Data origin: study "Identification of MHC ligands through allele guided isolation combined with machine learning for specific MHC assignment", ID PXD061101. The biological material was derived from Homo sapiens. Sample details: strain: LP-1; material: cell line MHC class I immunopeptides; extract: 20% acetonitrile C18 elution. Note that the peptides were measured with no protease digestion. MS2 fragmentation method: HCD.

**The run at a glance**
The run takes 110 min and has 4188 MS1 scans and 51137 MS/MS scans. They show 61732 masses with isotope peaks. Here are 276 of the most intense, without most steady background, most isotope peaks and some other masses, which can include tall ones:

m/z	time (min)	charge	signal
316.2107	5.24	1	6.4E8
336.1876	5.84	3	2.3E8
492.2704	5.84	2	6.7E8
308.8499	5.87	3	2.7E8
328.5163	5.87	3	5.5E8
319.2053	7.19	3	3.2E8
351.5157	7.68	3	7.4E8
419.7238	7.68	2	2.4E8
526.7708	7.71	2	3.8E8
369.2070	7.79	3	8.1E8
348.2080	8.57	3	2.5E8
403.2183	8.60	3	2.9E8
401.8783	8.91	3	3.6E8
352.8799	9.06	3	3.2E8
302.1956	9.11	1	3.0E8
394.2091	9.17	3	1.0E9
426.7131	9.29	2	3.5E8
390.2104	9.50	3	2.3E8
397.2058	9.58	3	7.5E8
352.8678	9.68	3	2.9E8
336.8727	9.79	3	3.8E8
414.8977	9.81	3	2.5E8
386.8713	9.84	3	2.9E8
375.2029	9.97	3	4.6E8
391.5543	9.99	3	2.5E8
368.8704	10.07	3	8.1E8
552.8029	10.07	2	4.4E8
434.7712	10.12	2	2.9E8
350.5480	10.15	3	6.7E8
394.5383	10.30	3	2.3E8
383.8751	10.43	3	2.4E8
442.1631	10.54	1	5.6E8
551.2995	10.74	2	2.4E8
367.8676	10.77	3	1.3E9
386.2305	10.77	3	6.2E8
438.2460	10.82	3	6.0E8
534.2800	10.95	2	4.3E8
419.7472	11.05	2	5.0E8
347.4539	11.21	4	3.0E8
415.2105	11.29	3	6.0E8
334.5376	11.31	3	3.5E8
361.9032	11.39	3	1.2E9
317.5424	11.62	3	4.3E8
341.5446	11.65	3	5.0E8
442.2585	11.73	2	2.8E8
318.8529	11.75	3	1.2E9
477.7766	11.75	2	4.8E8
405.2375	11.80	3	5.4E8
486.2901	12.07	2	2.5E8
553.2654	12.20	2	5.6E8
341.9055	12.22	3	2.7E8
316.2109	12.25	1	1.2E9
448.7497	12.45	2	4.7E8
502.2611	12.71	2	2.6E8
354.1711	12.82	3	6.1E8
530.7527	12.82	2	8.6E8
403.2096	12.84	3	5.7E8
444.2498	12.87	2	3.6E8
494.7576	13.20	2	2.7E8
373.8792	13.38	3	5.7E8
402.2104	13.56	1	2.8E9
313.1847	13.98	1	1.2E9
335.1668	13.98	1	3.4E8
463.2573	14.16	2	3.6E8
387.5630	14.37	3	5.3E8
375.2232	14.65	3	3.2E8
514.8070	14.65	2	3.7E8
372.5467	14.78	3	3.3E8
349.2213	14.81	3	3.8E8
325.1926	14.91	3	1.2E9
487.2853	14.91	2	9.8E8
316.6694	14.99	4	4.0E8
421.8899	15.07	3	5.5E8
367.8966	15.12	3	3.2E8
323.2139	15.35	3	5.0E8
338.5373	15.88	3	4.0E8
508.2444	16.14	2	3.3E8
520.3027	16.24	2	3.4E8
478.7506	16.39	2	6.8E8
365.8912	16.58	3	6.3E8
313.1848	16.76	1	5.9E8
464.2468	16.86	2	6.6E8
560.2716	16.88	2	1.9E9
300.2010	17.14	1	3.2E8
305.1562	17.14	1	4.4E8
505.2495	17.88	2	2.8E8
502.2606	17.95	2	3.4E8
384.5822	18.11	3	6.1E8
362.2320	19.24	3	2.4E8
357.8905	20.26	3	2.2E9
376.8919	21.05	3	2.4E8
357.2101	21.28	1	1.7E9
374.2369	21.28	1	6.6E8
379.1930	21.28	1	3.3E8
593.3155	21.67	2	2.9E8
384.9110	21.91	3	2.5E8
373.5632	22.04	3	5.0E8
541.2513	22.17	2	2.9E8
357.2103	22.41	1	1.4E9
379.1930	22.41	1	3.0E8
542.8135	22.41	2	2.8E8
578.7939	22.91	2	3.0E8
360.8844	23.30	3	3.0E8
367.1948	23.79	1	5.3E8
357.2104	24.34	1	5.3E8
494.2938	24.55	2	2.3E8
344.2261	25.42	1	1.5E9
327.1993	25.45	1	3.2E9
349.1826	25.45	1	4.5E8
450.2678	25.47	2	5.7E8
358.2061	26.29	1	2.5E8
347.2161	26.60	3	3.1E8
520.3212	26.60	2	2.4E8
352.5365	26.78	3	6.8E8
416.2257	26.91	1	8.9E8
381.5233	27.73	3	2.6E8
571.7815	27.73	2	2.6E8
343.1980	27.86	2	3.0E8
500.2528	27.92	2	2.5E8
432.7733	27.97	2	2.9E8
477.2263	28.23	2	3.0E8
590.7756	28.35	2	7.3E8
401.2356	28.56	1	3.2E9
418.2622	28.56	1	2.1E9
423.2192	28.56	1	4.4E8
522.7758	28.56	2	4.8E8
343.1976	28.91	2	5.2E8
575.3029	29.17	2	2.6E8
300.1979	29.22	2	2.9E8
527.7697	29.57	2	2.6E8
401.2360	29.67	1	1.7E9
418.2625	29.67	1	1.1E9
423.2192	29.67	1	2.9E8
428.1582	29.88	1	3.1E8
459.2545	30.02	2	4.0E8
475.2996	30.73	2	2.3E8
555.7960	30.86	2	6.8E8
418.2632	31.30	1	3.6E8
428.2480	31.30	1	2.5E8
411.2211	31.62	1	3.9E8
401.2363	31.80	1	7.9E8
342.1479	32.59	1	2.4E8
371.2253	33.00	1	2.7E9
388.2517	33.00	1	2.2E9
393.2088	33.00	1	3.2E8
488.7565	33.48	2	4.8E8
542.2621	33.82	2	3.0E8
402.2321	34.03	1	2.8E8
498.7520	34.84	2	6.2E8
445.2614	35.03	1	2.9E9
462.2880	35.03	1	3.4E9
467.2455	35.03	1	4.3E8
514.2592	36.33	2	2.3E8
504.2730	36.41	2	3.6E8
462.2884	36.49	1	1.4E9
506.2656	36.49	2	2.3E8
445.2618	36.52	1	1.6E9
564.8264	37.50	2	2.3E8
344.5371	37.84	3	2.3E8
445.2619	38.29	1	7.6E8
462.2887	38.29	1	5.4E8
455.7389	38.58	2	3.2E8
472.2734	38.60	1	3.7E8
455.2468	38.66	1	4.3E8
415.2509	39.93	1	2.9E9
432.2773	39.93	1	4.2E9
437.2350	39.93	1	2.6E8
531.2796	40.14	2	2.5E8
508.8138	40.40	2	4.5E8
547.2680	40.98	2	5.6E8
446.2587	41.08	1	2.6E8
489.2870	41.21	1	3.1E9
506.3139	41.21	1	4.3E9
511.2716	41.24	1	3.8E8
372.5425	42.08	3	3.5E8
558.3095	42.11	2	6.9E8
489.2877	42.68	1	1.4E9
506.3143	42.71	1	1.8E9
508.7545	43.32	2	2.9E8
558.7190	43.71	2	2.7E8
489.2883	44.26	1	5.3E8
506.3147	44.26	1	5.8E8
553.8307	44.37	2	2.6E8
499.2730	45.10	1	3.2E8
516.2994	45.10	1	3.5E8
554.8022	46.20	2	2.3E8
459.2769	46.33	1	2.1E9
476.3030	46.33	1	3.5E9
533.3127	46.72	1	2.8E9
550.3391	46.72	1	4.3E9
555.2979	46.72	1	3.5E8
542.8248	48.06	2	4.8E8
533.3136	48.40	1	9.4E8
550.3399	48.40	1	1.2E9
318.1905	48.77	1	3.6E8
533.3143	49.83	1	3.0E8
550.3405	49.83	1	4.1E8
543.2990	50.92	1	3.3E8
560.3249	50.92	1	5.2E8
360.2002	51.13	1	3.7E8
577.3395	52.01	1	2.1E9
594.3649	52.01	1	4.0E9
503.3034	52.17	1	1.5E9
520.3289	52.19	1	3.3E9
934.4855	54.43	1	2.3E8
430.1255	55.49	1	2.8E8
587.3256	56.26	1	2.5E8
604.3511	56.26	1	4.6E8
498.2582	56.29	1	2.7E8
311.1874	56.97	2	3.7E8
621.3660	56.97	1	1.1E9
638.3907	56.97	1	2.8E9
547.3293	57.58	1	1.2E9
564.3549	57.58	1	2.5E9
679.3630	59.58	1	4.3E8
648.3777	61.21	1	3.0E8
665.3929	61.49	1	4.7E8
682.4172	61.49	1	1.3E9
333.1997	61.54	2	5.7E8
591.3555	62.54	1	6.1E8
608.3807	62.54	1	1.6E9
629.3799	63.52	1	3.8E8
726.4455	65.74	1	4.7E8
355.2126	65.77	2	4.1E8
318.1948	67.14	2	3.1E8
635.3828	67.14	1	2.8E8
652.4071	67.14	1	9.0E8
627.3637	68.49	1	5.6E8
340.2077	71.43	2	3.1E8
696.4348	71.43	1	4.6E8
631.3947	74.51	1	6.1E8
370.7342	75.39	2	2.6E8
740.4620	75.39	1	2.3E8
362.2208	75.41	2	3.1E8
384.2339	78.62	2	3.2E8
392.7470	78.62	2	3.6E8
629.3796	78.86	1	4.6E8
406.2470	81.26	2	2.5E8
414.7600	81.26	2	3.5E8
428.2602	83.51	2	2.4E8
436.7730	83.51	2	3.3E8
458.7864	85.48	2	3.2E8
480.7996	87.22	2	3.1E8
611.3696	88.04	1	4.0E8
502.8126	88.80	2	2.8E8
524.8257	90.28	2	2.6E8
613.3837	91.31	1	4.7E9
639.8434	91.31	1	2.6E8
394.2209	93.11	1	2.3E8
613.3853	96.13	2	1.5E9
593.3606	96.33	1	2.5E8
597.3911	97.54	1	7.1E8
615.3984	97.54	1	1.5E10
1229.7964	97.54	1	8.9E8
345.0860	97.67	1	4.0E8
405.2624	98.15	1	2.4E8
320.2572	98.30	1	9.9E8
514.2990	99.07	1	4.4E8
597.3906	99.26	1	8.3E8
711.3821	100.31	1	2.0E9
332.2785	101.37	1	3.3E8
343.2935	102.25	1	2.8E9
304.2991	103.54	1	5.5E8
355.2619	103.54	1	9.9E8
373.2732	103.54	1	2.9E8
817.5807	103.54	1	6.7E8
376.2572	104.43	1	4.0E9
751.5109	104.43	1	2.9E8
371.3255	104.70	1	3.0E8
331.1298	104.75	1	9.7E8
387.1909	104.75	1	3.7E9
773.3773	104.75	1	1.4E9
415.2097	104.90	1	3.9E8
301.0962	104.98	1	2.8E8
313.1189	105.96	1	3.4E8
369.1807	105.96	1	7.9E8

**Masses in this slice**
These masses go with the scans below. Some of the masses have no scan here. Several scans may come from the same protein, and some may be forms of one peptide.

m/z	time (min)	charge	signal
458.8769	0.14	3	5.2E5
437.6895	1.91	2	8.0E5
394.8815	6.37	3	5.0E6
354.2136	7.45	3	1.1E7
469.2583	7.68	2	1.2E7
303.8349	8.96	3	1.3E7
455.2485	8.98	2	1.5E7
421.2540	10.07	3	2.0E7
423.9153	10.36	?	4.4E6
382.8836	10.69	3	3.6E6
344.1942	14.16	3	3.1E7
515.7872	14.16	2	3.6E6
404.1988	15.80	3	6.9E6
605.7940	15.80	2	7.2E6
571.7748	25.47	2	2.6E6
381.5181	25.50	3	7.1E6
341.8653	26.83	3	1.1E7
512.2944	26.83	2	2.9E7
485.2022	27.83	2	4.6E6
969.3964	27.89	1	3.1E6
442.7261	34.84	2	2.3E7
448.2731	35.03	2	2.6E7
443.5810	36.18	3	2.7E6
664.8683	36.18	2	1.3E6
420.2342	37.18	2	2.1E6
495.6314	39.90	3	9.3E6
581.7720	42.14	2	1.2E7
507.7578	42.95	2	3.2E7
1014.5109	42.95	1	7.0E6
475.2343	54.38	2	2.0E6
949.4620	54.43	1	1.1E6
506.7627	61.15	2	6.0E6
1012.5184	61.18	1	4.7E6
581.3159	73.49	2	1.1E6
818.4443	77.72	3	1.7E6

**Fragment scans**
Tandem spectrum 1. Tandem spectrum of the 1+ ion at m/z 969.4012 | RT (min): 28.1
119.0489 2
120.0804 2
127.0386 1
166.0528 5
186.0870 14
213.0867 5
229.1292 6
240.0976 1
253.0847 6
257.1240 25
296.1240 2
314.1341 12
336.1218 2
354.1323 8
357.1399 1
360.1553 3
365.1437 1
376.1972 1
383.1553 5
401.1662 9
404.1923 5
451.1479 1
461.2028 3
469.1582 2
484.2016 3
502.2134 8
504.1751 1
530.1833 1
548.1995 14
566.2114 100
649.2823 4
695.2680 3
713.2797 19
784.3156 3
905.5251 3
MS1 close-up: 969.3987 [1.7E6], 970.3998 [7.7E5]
Fragment ions: y5 566.2114 | b3 257.1240 | y6 713.2797 | b2 186.0870 | y5-H2O 548.1995 | int(PDT) 314.1341 | int(PDTS) 401.1662 | y5-CH4SO 502.2134 | y3 354.1323 | y2 253.0847 | a3 229.1292 | b4 404.1923 | y1 166.0528 | int(PD) 213.0867 | y6-CH4SO 649.2823 | int(FPDT) 461.2028 | y6-H2O 695.2680 | y7 784.3156 | int(FPD) 360.1553 | y4 469.1582 | int(PDT-H2O) 296.1240 | immonium F 120.0804 | y3-H2O 336.1218 | a4 376.1972 | y4-H2O 451.1479
Best match: NAAFPDTSM[+15.9949] - 0.99
Protein: Brefeldin A-inhibited guanine nucleotide-exchange protein 1 (ARFGEF1, Q9Y6D6) (or a close relative)

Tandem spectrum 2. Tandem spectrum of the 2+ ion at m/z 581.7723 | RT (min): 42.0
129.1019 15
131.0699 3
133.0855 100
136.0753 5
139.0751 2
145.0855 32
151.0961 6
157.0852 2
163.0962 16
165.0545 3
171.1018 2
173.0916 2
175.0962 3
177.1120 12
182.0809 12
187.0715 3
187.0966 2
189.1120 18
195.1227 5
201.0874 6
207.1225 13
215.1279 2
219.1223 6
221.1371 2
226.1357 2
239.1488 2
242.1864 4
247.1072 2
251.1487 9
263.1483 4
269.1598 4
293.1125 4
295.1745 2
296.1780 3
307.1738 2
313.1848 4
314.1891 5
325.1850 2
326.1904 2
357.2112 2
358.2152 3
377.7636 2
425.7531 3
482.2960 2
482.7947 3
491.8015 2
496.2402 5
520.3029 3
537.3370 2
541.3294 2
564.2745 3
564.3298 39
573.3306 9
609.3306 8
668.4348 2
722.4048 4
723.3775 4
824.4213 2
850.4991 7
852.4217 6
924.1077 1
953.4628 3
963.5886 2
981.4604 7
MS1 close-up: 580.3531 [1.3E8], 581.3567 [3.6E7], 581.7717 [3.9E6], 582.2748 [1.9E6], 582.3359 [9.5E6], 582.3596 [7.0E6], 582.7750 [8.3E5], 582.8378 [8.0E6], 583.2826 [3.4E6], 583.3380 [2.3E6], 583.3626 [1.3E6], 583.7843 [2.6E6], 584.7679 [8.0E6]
Fragment ions: -
Best match: unknown

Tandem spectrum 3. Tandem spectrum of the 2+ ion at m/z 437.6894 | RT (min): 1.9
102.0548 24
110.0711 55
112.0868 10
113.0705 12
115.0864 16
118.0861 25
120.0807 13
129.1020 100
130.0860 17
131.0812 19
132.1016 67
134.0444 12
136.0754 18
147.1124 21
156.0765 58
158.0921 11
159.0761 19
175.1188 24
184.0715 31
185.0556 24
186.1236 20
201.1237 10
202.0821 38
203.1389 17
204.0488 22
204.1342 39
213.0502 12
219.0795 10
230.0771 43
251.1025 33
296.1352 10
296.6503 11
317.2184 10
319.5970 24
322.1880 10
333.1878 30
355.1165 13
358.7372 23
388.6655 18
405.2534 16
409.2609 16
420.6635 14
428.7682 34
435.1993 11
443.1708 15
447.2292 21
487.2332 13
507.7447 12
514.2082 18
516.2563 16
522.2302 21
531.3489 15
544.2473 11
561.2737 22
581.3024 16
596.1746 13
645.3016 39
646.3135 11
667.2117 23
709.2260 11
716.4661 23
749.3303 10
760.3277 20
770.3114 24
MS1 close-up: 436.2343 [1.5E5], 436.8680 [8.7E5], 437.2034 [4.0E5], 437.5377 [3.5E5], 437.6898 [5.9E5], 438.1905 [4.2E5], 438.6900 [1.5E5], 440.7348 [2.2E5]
Fragment ions: y1 132.1016 | immonium H 110.0711 | b2 230.0771 | y6 645.3016 | a2 202.0821 | y7 760.3277 | y2 203.1389 | y6-CH4SO 581.3024 | int(GTHM[+15.9949]) 443.1708 | y4 487.2332 | b2-NH3 213.0502 | int(GTH) 296.1352
Best match: NDGTHM[+15.9949]AL - 0.99
Protein: Serine/threonine-protein kinase PLK3 (PLK3, Q9H4B4)
Probably mixed in: DYRSPENNGTR, 3+, precursor 436.87. Ions: y1 175.1188 | y3 333.1878 | b3 435.1993 | y4 447.2292 | b4 522.2302 | y5 561.2737

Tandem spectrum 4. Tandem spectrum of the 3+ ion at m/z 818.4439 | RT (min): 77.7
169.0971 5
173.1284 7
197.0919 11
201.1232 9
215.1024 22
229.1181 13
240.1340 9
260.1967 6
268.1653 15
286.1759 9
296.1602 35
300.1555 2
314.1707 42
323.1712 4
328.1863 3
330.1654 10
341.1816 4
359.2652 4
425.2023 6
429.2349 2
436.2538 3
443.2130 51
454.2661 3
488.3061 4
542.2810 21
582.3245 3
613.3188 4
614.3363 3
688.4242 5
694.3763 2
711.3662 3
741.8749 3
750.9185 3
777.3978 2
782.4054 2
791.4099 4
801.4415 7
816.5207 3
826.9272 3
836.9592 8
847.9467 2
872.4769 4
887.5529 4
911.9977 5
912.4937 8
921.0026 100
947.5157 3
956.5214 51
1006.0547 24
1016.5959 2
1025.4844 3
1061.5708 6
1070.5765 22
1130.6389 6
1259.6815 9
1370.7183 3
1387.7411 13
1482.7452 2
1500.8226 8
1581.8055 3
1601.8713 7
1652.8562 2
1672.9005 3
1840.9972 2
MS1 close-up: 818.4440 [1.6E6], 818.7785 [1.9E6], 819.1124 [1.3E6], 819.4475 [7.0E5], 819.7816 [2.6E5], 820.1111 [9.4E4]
Fragment ions: y14^2+ 921.0026 | y4-H2O 542.2810 | b2 229.1181 | a2 201.1232 | y14-NH3^2+ 912.4937 | y14-H2O^2+ 911.9977 | b3 328.1863 | b15^2+ 947.5157 | y14 1840.9972
Best match: VEVERWRERVAQLLERWQA - 0.30 / DVIDGYPVKKGTNIILNIGRMH - 0.05 / none of these - 0.65

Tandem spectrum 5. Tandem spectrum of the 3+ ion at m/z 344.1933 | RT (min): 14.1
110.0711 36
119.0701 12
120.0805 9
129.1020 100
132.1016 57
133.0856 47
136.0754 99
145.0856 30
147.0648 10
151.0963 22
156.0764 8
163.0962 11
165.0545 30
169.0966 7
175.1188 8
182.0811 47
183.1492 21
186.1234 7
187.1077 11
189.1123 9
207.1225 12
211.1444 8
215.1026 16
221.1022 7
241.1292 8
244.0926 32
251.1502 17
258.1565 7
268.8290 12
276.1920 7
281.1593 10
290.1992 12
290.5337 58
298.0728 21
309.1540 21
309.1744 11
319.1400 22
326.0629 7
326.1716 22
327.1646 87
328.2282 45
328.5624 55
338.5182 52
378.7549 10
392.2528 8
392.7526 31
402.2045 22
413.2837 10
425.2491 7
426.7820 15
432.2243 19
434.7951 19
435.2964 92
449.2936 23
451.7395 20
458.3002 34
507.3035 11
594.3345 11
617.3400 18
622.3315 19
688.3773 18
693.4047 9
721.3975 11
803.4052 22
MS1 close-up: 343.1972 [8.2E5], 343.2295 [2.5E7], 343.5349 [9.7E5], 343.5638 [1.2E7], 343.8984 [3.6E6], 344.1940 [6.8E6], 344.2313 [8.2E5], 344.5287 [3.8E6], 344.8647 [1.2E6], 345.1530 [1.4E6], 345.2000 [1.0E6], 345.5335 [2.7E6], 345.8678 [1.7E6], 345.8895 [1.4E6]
Fragment ions: immonium Y 136.0754 | precursor-NH3^3+ 338.5182 | y1 182.0811 | immonium H 110.0711 | int(DAG) 244.0926 | y2 319.1400 | y7^2+ 402.2045 | y7 803.4052 | b3-NH3 326.1716 | y8^2+ 451.7395 | y3 432.2243 | y5 617.3400 | y6 688.3773 | b3-H2O^2+ 163.0962 | y5^2+ 309.1744 | b2-NH3 211.1444 | b8^2+ 425.2491
Best match: KVDAGKLHY - 0.99
Protein: General transcription factor 3C polypeptide 1 (GTF3C1, Q12789)

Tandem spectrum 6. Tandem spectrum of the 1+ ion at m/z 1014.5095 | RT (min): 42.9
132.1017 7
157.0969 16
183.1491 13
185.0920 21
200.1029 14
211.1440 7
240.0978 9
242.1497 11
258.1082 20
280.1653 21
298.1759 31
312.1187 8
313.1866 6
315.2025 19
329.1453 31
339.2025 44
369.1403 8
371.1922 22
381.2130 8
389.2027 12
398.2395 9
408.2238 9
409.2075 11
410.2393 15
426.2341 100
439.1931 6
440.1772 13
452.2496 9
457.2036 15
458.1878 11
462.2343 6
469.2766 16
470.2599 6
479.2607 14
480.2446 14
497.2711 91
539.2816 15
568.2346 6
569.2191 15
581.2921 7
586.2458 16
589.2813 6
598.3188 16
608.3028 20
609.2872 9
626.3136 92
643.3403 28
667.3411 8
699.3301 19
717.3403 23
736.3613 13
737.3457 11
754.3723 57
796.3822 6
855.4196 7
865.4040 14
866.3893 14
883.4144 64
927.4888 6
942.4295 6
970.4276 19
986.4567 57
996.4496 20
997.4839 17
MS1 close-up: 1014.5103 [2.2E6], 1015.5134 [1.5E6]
Fragment ions: b4 426.2341 | b6 626.3136 | b5 497.2711 | b8 883.4144 | b7 754.3723 | int(PIQ) 339.2025 | int(QAE) 329.1453 | b3 298.1759 | y6 717.3403 | y3-H2O 371.1922 | b2 185.0920 | int(EQ) 258.1082 | b6-H2O 608.3028 | y6-H2O 699.3301 | precursor-NH3 997.4839 | a5 469.2766 | a6 598.3188 | a2 157.0969 | int(PIQA) 410.2393 | int(PIQAE) 539.2816 | int(QAEQ) 457.2036 | b5-H2O 479.2607 | b8-NH3 866.3893 | b8-H2O 865.4040 | int(QA) 200.1029 | b5-NH3 480.2446 | b7-H2O 736.3613 | int(PI-CO) 183.1491 | y3 389.2027 | int(IQ) 242.1497 | int(AEQE) 458.1878 | b7-NH3 737.3457 | b4-NH3 409.2075 | b6-NH3 609.2872 | a4 398.2395 | b4-H2O 408.2238 | int(EQ-H2O) 240.0978 | int(PIQAEQ) 667.3411 | a8 855.4196 | int(PI) 211.1440 | y1 132.1017 | int(IQA) 313.1866 | y5 589.2813
Best match: SPIQAEQEL - 0.99
Protein: Sialate O-acetylesterase (SIAE, Q9HAT2)

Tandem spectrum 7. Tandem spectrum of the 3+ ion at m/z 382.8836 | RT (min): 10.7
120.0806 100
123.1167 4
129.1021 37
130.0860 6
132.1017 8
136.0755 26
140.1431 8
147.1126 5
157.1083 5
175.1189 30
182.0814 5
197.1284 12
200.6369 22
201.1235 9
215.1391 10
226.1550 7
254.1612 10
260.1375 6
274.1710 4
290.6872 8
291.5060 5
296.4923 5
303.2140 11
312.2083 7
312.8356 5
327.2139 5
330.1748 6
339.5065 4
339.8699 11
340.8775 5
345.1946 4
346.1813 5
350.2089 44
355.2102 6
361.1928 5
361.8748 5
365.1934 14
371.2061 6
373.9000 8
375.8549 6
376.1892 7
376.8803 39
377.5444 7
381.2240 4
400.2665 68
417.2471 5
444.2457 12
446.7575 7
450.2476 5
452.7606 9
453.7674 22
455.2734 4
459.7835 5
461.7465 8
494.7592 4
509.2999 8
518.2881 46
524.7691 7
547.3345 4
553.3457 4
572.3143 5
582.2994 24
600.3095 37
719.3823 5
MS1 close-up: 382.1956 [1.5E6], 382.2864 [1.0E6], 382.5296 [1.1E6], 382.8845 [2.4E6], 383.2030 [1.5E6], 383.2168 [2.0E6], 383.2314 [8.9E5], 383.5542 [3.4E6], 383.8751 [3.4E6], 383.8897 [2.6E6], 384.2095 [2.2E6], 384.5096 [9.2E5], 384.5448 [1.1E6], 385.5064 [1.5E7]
Fragment ions: immonium F 120.0806 | y3 400.2665 | precursor-H2O^3+ 376.8803 | b5 600.3095 | y1 175.1189 | b5-H2O 582.2994 | y3^2+ 200.6369 | y7-NH3^2+ 444.2457 | y8^3+ 339.8699 | y2 303.2140 | a2 215.1391 | y7^2+ 452.7606 | y8^2+ 509.2999 | int(PK) 226.1550 | y1-H2O 157.1083 | a5 572.3143 | y4^2+ 274.1710 | b3-H2O 381.2240 | y4 547.3345
Best match: EIRSNFPKR - 0.99
Protein: Protein THEMIS (THEMIS, Q8N1K5)

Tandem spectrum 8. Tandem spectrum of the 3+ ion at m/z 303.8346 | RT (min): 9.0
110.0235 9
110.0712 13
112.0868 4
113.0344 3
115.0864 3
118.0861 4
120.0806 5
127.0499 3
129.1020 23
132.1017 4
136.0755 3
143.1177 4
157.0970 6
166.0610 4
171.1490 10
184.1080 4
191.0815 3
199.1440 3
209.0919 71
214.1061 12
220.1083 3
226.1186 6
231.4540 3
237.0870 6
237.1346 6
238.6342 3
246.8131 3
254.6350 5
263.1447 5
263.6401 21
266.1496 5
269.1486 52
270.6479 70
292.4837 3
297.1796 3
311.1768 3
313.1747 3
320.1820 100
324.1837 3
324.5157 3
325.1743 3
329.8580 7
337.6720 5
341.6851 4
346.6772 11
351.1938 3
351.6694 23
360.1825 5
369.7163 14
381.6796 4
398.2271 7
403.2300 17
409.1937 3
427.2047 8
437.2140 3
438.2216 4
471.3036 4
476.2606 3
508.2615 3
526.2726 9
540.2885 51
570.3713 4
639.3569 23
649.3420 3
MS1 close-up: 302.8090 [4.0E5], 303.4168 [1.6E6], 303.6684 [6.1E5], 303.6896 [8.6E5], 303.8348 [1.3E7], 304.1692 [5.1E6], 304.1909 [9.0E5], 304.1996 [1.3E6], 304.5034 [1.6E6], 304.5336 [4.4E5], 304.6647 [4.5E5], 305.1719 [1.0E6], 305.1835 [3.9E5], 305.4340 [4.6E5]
Fragment ions: y5^2+ 320.1820 | y4^2+ 270.6479 | y4 540.2885 | y5 639.3569 | int(GV-CO) 129.1020 | y3 403.2300 | y6^2+ 369.7163 | immonium H 110.0712 | int(VV-CO) 171.1490 | y7^2+ 398.2271 | int(GV) 157.0970 | int(VH) 237.1346 | immonium R-NH3 112.0868 | y1 132.1017 | int(HRD) 409.1937 | y6^3+ 246.8131 | y5-H2O^2+ 311.1768 | int(VHRD) 508.2615 | int(VV) 199.1440
Best match: NGVVHRDL - 0.99
Protein: NUAK family SNF1-like kinase 1 (NUAK1, O60285)

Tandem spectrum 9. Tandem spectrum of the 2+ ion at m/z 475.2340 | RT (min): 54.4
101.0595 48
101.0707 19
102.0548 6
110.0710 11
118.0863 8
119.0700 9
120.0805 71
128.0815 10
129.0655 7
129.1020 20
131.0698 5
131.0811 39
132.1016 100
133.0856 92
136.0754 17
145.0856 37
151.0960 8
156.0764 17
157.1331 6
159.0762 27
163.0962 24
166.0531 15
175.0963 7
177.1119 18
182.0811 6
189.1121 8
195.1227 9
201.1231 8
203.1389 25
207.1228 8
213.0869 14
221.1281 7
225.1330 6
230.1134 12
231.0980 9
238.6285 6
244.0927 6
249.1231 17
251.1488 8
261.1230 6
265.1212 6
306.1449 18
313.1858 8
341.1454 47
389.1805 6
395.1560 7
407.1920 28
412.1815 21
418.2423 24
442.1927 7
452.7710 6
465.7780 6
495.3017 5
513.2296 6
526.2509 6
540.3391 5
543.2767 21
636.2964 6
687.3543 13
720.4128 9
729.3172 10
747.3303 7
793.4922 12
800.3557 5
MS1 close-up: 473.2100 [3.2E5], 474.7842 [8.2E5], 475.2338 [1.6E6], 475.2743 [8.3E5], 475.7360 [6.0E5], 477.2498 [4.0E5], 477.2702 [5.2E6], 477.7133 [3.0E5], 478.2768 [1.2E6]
Fragment ions: y1 132.1016 | immonium F 120.0805 | int(PDQ) 341.1454 | a2 131.0811 | b4 407.1920 | b2 159.0762 | y2 203.1389 | int(PDQA) 412.1815 | y5 543.2767 | immonium Q 101.0707 | b3 306.1449 | b7-H2O 729.3172 | y3-H2O 313.1858 | b7 747.3303 | int(TPDQ) 442.1927 | y5-NH3 526.2509 | b4-H2O 389.1805 | b8-H2O 800.3557
Best match: SAFTPDQAL - 0.99
Protein: Ectopic P granules protein 5 homolog (EPG5, Q9HCE0)

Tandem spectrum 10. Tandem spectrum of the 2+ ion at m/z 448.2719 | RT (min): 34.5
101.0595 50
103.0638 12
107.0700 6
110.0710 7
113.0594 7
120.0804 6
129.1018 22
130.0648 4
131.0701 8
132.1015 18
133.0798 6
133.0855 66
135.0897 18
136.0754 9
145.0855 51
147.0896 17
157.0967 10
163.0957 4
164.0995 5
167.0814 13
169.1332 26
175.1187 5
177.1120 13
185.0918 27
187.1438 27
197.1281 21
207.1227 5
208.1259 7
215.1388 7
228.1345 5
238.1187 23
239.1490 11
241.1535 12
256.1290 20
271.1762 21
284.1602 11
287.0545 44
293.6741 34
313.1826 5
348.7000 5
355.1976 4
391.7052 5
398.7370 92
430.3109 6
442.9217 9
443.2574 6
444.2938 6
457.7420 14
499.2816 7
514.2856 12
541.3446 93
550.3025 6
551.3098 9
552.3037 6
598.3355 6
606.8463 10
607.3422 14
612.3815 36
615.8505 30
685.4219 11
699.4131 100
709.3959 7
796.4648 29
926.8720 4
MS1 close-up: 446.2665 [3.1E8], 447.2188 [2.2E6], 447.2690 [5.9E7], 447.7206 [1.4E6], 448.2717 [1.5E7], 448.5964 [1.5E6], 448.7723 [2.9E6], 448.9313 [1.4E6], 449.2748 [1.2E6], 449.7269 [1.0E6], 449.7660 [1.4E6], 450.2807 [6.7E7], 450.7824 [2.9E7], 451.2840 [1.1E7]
Fragment ions: y7 699.4131 | y5 541.3446 | y8^2+ 398.7370 | y6 612.3815 | y8 796.4648 | a2 169.1332 | int(PSA-H2O) 238.1187 | b2 197.1281 | y5^2+ 271.1762 | int(PSA) 256.1290 | y1 132.1015 | b3 284.1602 | y4 444.2938 | b4 355.1976
Best match: VPSAPGRVL - 0.99
Protein: Myomesin-2 (MYOM2, P54296)

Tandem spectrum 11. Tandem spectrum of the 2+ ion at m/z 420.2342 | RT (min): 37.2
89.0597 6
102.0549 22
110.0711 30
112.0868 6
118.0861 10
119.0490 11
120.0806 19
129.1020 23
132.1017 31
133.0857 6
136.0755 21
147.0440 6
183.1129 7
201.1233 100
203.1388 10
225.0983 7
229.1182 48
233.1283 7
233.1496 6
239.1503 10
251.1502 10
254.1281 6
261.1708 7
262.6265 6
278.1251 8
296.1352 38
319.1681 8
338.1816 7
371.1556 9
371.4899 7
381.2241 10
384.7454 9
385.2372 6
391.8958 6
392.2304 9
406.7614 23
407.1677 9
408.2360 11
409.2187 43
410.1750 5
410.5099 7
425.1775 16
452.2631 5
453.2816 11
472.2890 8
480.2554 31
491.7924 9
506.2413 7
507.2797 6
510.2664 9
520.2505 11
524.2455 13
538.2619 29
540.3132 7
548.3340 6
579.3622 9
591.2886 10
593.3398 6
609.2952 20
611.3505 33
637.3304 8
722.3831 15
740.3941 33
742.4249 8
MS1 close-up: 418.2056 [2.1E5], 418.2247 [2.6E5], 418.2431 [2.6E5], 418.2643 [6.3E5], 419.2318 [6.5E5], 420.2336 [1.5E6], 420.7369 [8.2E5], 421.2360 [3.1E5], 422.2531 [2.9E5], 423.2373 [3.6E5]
Fragment ions: a2 201.1233 | b2 229.1182 | int(ASHL) 409.2187 | int(ASH) 296.1352 | y6 611.3505 | y7 740.3941 | y1 132.1017 | immonium H 110.0711 | immonium E 102.0549 | int(EASH) 425.1775 | y7-H2O 722.3831 | b5 524.2455 | y4 453.2816 | y2 203.1388 | b6 637.3304 | int(ASH-H2O) 278.1251 | b6^2+ 319.1681 | y5 540.3132 | int(SHL) 338.1816 | y6-H2O 593.3398 | b5^2+ 262.6265
Best match: VEASHLAL - 0.99
Protein: TNF receptor-associated factor 1 (TRAF1, Q13077)

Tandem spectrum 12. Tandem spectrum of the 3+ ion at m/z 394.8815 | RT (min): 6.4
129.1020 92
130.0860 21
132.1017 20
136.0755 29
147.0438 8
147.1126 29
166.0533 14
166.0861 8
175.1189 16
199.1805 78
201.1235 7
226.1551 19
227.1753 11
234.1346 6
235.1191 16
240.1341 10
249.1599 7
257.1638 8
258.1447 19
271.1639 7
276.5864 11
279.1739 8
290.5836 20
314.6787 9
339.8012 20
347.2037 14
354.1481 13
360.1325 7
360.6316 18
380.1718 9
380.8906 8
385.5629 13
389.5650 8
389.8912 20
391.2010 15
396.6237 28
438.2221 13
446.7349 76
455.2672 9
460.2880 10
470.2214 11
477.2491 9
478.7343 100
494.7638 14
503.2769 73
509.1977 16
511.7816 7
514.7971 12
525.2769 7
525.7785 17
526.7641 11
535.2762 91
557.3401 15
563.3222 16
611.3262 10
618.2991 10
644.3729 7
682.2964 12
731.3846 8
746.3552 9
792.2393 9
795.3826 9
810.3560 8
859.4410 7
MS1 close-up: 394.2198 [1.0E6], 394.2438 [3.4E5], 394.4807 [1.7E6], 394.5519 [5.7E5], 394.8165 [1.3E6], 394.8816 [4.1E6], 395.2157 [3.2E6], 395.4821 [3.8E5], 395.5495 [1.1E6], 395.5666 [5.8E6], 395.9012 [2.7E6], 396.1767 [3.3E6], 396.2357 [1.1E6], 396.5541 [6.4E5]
Fragment ions: y7^2+ 478.7343 | y1-H2O 129.1020 | y8^2+ 535.2762 | a2 199.1805 | y7-CH4SO^2+ 446.7349 | y8-CH4SO^2+ 503.2769 | immonium Y 136.0755 | y1 147.1126 | y1-NH3 130.0860 | y2-NH3 258.1447 | y8-NH3^2+ 526.7641 | y7-NH3^2+ 470.2214 | b2 227.1753
Best match: IIYRM[+15.9949]TNQK - 0.90
Protein: Renin receptor (ATP6AP2, O75787)

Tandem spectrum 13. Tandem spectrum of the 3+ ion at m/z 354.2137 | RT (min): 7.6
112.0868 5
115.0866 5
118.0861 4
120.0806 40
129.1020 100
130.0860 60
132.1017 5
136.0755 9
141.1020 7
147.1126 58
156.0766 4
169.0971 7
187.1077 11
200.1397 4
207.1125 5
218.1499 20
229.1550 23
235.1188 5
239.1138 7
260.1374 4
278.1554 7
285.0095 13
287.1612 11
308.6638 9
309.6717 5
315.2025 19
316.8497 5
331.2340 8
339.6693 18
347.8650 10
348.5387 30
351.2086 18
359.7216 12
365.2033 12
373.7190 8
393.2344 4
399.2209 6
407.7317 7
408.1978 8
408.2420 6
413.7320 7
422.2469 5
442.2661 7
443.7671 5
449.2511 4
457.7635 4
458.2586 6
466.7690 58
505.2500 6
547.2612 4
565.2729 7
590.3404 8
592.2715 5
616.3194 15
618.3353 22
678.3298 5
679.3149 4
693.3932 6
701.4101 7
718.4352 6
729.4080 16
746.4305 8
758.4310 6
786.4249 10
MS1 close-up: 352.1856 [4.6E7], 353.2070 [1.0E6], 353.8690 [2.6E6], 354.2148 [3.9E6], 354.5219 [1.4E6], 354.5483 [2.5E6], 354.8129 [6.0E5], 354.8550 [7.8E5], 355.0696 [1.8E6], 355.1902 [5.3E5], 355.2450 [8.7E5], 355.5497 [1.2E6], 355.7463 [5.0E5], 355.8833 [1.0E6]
Fragment ions: y1-H2O 129.1020 | y1-NH3 130.0860 | y8^2+ 466.7690 | y1 147.1126 | immonium F 120.0806 | precursor-NH3^3+ 348.5387 | y2 218.1499 | y3 315.2025 | b6-NH3 729.4080 | b5-NH3 616.3194 | b6-NH3^2+ 365.2033 | b5-NH3^2+ 308.6638 | b6^2+ 373.7190 | b6 746.4305 | int(PA-CO) 141.1020 | int(PA) 169.0971 | b7-NH3^2+ 413.7320 | a6 718.4352 | y8-NH3^2+ 458.2586 | int(FRSN) 505.2500 | b7^2+ 422.2469 | immonium R-NH3 112.0868 | y2-H2O 200.1397 | y7^2+ 393.2344 | b8^2+ 457.7635 | b8-NH3^2+ 449.2511
Best match: KFRSNLPAK - 0.99
Protein: Large ribosomal subunit protein eL33 (RPL35A, P18077)

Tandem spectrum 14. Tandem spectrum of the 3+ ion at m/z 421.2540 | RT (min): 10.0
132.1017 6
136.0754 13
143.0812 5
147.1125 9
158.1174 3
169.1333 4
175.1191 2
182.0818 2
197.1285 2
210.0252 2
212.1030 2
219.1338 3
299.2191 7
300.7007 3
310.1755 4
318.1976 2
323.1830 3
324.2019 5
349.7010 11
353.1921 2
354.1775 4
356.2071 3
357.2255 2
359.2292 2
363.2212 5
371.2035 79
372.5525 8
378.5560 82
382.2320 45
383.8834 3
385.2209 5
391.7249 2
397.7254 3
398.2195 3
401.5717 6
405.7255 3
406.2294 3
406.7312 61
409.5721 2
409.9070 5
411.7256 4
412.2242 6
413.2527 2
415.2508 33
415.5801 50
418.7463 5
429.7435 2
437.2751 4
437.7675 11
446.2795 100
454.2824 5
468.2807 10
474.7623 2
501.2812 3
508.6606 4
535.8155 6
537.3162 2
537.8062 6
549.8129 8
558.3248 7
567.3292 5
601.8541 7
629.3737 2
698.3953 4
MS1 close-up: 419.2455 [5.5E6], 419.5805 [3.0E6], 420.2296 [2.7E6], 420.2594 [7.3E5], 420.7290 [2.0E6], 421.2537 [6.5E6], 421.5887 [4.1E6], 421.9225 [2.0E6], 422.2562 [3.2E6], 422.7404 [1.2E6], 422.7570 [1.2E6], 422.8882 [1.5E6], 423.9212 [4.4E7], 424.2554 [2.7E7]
Fragment ions: y7^2+ 446.2795 | b3 371.2035 | precursor-NH3^3+ 415.5801 | precursor-H2O^3+ 415.2508 | immonium Y 136.0754 | y7-NH3^2+ 437.7675 | b8-NH3^2+ 468.2807 | y1 147.1125 | b9-NH3^2+ 549.8129 | b9^2+ 558.3248 | b7-NH3^2+ 418.7463 | y2 310.1755 | b3-NH3 354.1775 | b3-H2O 353.1921
Best match: RVDGRRLVYK - 0.80 / none of these - 0.20
Protein: ETS homologous factor (EHF, Q9NZC4) (or a close relative), if the peptide is right

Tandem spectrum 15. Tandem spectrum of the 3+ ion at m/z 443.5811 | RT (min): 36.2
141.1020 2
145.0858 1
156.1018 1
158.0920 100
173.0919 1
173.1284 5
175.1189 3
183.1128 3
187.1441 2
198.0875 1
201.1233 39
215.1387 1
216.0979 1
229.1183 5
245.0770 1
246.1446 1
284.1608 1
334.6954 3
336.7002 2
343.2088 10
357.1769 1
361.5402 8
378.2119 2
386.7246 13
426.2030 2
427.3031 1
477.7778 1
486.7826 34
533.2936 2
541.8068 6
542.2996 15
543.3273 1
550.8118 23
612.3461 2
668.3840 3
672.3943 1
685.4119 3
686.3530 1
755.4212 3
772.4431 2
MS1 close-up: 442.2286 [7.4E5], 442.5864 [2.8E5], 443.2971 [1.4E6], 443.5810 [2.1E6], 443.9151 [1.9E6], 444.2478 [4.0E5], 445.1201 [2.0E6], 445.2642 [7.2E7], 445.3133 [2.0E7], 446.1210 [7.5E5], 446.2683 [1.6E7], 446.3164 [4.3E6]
Fragment ions: y1-NH3 158.0920 | a2 201.1233 | y9^2+ 486.7826 | y10^2+ 550.8118 | y10-NH3^2+ 542.2996 | y7^2+ 386.7246 | y6^2+ 343.2088 | y10-H2O^2+ 541.8068 | b2 229.1183 | y6-NH3 668.3840 | y1 175.1189 | y6-NH3^2+ 334.6954 | y6 685.4119 | y7-NH3 755.4212 | y7 772.4431 | b4-H2O 426.2030 | y7-NH3^2+ 378.2119 | int(QS) 216.0979 | int(QS-H2O) 198.0875 | b3 357.1769 | y9-H2O^2+ 477.7778
Best match: DLQSISPGSRLR - 0.90
Protein: TNF receptor-associated factor 1 (TRAF1, Q13077)

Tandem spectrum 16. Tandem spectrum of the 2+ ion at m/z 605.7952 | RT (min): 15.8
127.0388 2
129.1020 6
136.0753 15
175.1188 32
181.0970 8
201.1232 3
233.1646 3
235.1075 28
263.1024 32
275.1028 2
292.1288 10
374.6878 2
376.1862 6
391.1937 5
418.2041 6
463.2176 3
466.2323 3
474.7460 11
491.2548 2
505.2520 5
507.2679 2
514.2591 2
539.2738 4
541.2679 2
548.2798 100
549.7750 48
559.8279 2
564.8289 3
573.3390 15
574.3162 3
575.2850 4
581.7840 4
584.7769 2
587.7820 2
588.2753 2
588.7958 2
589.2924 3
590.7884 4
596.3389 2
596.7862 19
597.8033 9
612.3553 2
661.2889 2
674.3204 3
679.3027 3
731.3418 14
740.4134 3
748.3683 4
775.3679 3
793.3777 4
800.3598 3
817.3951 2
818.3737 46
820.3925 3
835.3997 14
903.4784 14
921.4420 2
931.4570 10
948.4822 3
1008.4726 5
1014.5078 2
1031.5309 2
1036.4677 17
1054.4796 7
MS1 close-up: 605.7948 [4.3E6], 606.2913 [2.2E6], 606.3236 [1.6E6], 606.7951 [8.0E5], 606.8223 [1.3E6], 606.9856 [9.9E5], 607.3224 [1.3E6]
Fragment ions: y10^2+ 548.2798 | y8-NH3 818.3737 | y1 175.1188 | b2 263.1024 | a2 235.1075 | precursor-H2O^2+ 596.7862 | b10 1036.4677 | y8 835.3997 | y7-NH3 731.3418 | y9^2+ 474.7460 | y9-NH3 931.4570 | y8^2+ 418.2041 | b3 376.1862 | a10 1008.4726 | y3 391.1937 | y7 748.3683 | y10-H2O^2+ 539.2738 | y9-NH3^2+ 466.2323 | int(IS) 201.1232 | y6-NH3 674.3204 | b4 463.2176 | b8 820.3925 | y9 948.4822 | y7^2+ 374.6878 | y8-H2O 817.3951
Best match: DFISGGSRSER - 0.99
Protein: Integrin beta-8 (ITGB8, P26012)

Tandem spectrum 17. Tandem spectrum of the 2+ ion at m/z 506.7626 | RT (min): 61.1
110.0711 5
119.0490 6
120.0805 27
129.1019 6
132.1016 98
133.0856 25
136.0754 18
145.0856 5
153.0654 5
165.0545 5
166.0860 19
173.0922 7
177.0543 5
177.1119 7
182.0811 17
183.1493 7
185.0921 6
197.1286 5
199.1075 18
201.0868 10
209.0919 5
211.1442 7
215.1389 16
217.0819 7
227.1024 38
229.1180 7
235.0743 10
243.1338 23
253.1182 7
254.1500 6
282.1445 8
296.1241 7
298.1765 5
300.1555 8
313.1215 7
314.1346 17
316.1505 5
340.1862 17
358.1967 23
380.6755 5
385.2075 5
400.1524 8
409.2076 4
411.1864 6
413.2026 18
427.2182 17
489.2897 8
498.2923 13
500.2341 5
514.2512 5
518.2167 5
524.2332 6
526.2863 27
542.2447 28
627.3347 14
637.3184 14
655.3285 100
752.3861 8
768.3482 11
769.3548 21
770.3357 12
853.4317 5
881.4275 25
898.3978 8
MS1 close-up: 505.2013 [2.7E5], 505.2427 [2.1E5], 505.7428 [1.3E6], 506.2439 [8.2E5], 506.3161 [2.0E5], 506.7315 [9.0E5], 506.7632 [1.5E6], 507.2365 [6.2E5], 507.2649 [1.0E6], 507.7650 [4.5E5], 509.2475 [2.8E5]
Fragment ions: b6 655.3285 | y1 132.1016 | int(EP) 227.1024 | int(PSEVE) 542.2447 | b5 526.2863 | b8 881.4275 | y3 358.1967 | y2-H2O 243.1338 | int(PSEV) 413.2026 | int(EP-CO) 199.1075 | int(PSE) 314.1346 | b4 427.2182 | y3-H2O 340.1862 | b6-H2O 637.3184 | a6 627.3347 | a5 498.2923 | b7 752.3861 | b2 211.1442 | int(EV) 229.1180 | int(PSE-H2O) 296.1241 | int(SE) 217.0819 | a2 183.1493 | int(PS) 185.0921 | int(SEV) 316.1505 | int(EP-H2O) 209.0919 | a8 853.4317 | b3 298.1765 | b4-H2O 409.2076
Best match: LPSEVEPEL - 0.98
Protein: Protein Njmu-R1 (C17orf75, Q9HAS0)

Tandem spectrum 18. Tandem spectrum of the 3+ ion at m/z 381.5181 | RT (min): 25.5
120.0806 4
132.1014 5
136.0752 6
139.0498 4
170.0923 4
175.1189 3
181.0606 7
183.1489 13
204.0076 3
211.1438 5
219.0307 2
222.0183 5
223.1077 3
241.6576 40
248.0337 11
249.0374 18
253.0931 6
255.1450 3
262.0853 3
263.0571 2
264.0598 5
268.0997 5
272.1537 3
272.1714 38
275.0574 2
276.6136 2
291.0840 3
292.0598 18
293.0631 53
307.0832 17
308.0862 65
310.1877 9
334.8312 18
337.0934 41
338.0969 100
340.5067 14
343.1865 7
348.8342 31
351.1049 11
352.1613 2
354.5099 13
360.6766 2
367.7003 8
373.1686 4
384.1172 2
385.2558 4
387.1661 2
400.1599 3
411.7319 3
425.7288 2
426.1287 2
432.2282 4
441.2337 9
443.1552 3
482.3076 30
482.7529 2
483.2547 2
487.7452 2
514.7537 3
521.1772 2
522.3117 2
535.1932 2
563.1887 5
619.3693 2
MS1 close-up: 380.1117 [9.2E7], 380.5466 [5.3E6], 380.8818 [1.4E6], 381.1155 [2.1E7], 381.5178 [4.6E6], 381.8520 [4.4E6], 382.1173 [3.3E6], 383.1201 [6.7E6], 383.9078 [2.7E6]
Fragment ions: y4^2+ 241.6576 | y2 272.1714 | y4 482.3076 | y7^2+ 441.2337 | y5^2+ 310.1877 | y6^2+ 367.7003 | immonium F 120.0806 | y7-H2O^2+ 432.2282 | y3 385.2558 | y8^2+ 514.7537 | int(FDH) 400.1599 | y2-NH3 255.1450 | b2 262.0853 | y1 175.1189 | y8-CH4SO^2+ isotope 483.2547 | y8-CH4SO^2+ 482.7529 | y5 619.3693
Best match: NM[+15.9949]FDHPIPR - 0.99
Protein: Ubiquitin recognition factor in ER-associated degradation protein 1 (UFD1, Q92890)

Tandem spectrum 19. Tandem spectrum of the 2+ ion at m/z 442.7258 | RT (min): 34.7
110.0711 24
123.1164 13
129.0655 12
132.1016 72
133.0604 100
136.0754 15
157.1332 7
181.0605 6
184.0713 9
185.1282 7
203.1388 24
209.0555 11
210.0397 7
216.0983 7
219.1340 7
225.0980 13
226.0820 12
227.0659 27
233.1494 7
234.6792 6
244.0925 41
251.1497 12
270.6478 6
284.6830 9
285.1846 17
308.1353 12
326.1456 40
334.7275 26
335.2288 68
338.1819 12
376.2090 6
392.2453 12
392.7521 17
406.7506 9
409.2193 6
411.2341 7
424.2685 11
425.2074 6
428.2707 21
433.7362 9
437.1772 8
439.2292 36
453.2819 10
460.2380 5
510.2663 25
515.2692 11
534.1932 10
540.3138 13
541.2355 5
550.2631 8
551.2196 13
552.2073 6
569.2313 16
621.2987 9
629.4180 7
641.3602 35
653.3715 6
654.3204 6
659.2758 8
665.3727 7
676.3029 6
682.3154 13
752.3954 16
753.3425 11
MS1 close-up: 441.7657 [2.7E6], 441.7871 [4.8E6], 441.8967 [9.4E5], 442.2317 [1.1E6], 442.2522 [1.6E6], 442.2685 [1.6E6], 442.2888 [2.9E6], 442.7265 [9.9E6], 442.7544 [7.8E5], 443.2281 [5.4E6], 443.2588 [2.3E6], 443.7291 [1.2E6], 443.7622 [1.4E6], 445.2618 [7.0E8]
Fragment ions: y1 132.1016 | b2 244.0925 | int(TSH) 326.1456 | int(TSHL) 439.2292 | y6 641.3602 | b2-NH3 227.0659 | immonium H 110.0711 | y2 203.1388 | b5 569.2313 | y7-NH3 752.3954 | y5 540.3138 | b5-H2O 551.2196 | b6 682.3154 | int(SHL) 338.1819 | int(TSH-H2O) 308.1353 | b2-H2O 226.0820 | y4 453.2819 | a2 216.0983 | y2-H2O 185.1282 | b5-NH3 552.2073 | y7-H2O^2+ 376.2090 | int(SHLA) 409.2193 | a6 654.3204 | a5 541.2355
Best match: DQTSHLAL - 0.98
Protein: Integrin beta-8 (ITGB8, P26012)

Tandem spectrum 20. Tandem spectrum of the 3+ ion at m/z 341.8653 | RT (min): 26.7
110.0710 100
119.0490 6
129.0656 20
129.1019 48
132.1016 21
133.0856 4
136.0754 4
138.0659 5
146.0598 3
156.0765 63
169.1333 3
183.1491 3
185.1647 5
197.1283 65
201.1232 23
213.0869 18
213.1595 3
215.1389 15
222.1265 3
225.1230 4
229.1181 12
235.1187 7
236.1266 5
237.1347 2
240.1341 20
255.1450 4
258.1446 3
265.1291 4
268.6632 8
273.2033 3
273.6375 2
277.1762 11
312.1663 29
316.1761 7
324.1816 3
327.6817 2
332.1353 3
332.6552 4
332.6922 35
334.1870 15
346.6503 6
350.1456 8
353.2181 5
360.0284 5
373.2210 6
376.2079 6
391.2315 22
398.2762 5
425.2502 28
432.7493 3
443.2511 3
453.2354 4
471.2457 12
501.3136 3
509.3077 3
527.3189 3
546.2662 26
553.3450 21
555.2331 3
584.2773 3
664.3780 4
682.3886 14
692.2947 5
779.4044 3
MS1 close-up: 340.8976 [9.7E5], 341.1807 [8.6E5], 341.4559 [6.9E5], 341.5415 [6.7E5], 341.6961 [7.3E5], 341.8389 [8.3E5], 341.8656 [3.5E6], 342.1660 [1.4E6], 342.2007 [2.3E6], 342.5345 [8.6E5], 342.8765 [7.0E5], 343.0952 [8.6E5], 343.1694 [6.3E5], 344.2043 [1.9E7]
Fragment ions: immonium H 110.0710 | y1 156.0765 | y6-H2O^2+ 332.6922 | y3 312.1663 | y4 425.2502 | int(VE-CO) 201.1232 | y7^2+ 391.2315 | y5 553.3450 | int(EK-H2O) 240.1341 | a2 215.1389 | y6 682.3886 | b4 471.2457 | int(VE) 229.1181 | y5^2+ 277.1762 | y5-NH3^2+ 268.6632 | y1-H2O 138.0659 | int(KIGV) 398.2762 | int(IV-CO) 185.1647 | y6-H2O 664.3780 | y2 255.1450 | b2-H2O 225.1230 | b4-H2O 453.2354 | a4 443.2511 | int(EK) 258.1446 | int(IV) 213.1595 | y2-H2O 237.1347
Best match: EIVEKIGVH - 0.99
Protein: DNA-directed RNA polymerase III subunit RPC3 (POLR3C, Q9BUI4)

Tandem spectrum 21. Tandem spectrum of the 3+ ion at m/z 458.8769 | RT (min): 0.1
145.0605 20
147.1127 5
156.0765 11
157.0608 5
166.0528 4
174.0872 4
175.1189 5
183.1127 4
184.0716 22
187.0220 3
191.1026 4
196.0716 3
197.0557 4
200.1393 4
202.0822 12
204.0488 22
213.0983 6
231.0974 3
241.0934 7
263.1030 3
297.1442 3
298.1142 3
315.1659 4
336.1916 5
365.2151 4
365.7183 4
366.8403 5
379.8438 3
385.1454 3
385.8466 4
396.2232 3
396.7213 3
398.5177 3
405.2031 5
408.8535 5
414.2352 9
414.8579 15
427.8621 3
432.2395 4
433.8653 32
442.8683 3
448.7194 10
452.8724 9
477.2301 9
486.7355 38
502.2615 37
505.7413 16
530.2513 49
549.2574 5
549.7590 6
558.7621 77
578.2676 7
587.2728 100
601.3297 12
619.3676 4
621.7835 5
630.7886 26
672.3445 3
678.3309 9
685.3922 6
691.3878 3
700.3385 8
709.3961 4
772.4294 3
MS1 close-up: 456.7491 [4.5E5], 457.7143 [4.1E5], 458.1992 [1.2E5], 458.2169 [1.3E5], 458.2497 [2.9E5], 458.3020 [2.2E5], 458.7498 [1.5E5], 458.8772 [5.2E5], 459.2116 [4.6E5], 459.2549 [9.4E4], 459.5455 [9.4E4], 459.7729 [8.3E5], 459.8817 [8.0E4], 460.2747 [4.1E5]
Fragment ions: y12^2+ 587.2728 | y11^2+ 558.7621 | y10^2+ 530.2513 | y9^2+ 486.7355 | y13^2+ 630.7886 | b3-H2O 184.0716 | int(GS) 145.0605 | b3 202.0822 | precursor-H2O^3+ 452.8724 | y6-NH3 678.3309 | y12-H2O^2+ 578.2676 | b4-H2O 241.0934 | y11-H2O^2+ 549.7590 | y13-H2O^2+ 621.7835 | a3 174.0872 | b5-H2O 298.1142 | b6-H2O 385.1454
Best match: GGSGGSGGYGGRSRY - 0.90
Protein: Heterogeneous nuclear ribonucleoproteins A2/B1 (HNRNPA2B1, P22626)

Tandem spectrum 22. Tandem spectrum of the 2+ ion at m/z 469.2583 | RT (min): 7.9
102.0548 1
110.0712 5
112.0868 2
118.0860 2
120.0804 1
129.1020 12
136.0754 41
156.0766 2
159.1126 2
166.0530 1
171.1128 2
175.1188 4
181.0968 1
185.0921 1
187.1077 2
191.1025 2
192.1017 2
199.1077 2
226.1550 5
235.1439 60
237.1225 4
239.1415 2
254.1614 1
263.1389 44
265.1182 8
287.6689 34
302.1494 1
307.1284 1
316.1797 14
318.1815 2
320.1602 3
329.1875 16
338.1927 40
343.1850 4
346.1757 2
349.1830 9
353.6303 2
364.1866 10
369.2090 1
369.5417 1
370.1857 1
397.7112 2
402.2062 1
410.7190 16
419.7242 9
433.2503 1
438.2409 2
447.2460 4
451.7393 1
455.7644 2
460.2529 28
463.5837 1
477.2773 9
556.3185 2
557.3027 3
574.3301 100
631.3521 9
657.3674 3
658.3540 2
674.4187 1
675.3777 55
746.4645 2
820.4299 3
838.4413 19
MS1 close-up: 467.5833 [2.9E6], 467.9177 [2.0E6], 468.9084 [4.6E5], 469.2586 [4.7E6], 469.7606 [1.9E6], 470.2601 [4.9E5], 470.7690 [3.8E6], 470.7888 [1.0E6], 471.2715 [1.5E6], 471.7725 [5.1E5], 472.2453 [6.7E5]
Fragment ions: y5 574.3301 | a2 235.1439 | y6 675.3777 | b2 263.1389 | immonium Y 136.0754 | y6^2+ 338.1927 | y5^2+ 287.6689 | precursor-H2O^2+ 460.2529 | y7 838.4413 | y7-H2O^2+ 410.7190 | y6-H2O^2+ 329.1875 | b3 364.1866 | y7^2+ 419.7242 | y3 349.1830 | y4 477.2773 | int(YT) 265.1182 | int(PK) 226.1550 | y1 175.1188 | int(YT-CO) 237.1225 | y5-NH3 557.3027 | y6-H2O 657.3674 | y7-H2O 820.4299 | y4^2+ 239.1415 | b6-H2O 658.3540 | immonium R-NH3 112.0868 | b3-H2O 346.1757 | int(TP) 199.1077 | y5-H2O 556.3185 | int(TP-CO) 171.1128 | int(TP-H2O) 181.0968
Best match: VYTPKSSR - 0.99
Protein: Casein kinase II subunit beta (CSNK2B, P67870)

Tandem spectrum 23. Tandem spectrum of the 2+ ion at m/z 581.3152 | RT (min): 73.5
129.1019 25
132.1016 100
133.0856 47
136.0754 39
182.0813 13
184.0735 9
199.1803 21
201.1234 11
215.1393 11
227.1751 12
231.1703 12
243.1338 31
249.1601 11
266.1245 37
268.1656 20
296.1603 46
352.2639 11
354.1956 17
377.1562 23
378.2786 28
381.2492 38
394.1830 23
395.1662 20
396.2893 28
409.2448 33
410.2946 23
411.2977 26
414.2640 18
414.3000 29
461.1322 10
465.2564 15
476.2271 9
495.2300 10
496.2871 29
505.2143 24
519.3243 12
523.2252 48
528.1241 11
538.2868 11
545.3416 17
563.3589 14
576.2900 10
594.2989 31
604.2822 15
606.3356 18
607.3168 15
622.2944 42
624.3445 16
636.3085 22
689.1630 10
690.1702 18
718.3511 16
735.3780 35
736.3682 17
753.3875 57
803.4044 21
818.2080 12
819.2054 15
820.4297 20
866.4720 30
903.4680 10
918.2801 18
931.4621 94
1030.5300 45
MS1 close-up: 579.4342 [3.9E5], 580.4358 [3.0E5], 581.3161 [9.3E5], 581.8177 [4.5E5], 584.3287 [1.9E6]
Fragment ions: y1 132.1016 | b8 931.4621 | y6 753.3875 | int(EQHQ) 523.2252 | b3 296.1603 | b9 1030.5300 | a4 381.2492 | y6-H2O 735.3780 | b4 409.2448 | y7 866.4720 | y4 496.2871 | int(QHQ) 394.1830 | int(EQH-H2O) 377.1562 | b7 803.4044 | a3 268.1656 | int(EQH) 395.1662 | y6-NH3 736.3682 | y5 624.3445 | y5-NH3 607.3168 | y2 231.1703 | b5 538.2868 | a8 903.4680
Best match: [-17.0265]-QALLEQHQVL - 0.99
Protein: General transcription factor 3C polypeptide 1 (GTF3C1, Q12789)

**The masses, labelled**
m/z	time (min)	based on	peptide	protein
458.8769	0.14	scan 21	GGSGGSGGYGGRSRY	HNRNPA2B1
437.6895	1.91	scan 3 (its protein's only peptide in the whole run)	NDGTHM[+15.9949]AL	PLK3 (rests on one peptide)
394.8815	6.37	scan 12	IIYRM[+15.9949]TNQK	ATP6AP2
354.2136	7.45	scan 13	KFRSNLPAK	RPL35A
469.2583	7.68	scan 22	VYTPKSSR	CSNK2B
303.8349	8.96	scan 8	NGVVHRDL	NUAK1
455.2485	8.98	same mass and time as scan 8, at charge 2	NGVVHRDL	NUAK1
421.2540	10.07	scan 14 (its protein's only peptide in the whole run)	RVDGRRLVYK (uncertain)	EHF (or a close relative), if the peptide is right (rests on one peptide)
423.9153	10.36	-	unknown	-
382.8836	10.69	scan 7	EIRSNFPKR	THEMIS
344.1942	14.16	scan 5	KVDAGKLHY	GTF3C1
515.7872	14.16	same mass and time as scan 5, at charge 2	KVDAGKLHY	GTF3C1
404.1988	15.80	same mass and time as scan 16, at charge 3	DFISGGSRSER	ITGB8
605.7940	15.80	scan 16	DFISGGSRSER	ITGB8
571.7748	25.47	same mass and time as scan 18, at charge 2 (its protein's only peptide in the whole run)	NM[+15.9949]FDHPIPR	UFD1 (rests on one peptide)
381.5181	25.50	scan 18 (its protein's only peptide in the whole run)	NM[+15.9949]FDHPIPR	UFD1 (rests on one peptide)
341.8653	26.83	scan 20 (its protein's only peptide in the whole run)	EIVEKIGVH	POLR3C (rests on one peptide)
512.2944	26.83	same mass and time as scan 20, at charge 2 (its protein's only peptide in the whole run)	EIVEKIGVH	POLR3C (rests on one peptide)
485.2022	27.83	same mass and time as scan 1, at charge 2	NAAFPDTSM[+15.9949]	ARFGEF1 (or a close relative)
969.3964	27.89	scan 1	NAAFPDTSM[+15.9949]	ARFGEF1 (or a close relative)
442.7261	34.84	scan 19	DQTSHLAL	ITGB8
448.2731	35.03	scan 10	VPSAPGRVL	MYOM2
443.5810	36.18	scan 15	DLQSISPGSRLR	TRAF1
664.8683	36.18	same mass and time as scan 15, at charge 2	DLQSISPGSRLR	TRAF1
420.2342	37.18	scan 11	VEASHLAL	TRAF1
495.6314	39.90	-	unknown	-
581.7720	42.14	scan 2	unknown	-
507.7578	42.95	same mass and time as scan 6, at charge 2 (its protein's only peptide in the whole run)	SPIQAEQEL	SIAE (rests on one peptide)
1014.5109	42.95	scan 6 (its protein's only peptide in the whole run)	SPIQAEQEL	SIAE (rests on one peptide)
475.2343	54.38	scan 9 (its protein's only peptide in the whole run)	SAFTPDQAL	EPG5 (rests on one peptide)
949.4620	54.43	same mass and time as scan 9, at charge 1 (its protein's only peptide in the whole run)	SAFTPDQAL	EPG5 (rests on one peptide)
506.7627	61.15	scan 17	LPSEVEPEL	C17orf75
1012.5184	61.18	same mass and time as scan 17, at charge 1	LPSEVEPEL	C17orf75
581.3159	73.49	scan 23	[-17.0265]-QALLEQHQVL	GTF3C1
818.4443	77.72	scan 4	VEVERWRERVAQLLERWQA (only a guess)	-

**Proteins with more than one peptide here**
- Scans 5 and 23: 2 peptides of General transcription factor 3C polypeptide 1 (GTF3C1, Q12789). These scans cover residues 203-211 and 1785-1794 of its 2109 residues.
- Scans 11 and 15: 2 peptides of TNF receptor-associated factor 1 (TRAF1, Q13077). These scans cover residues 61-72 and 208-215 of its 416 residues.
- Scans 16 and 19: 2 peptides of Integrin beta-8 (ITGB8, P26012). These scans cover residues 72-82 and 285-292 of its 769 residues.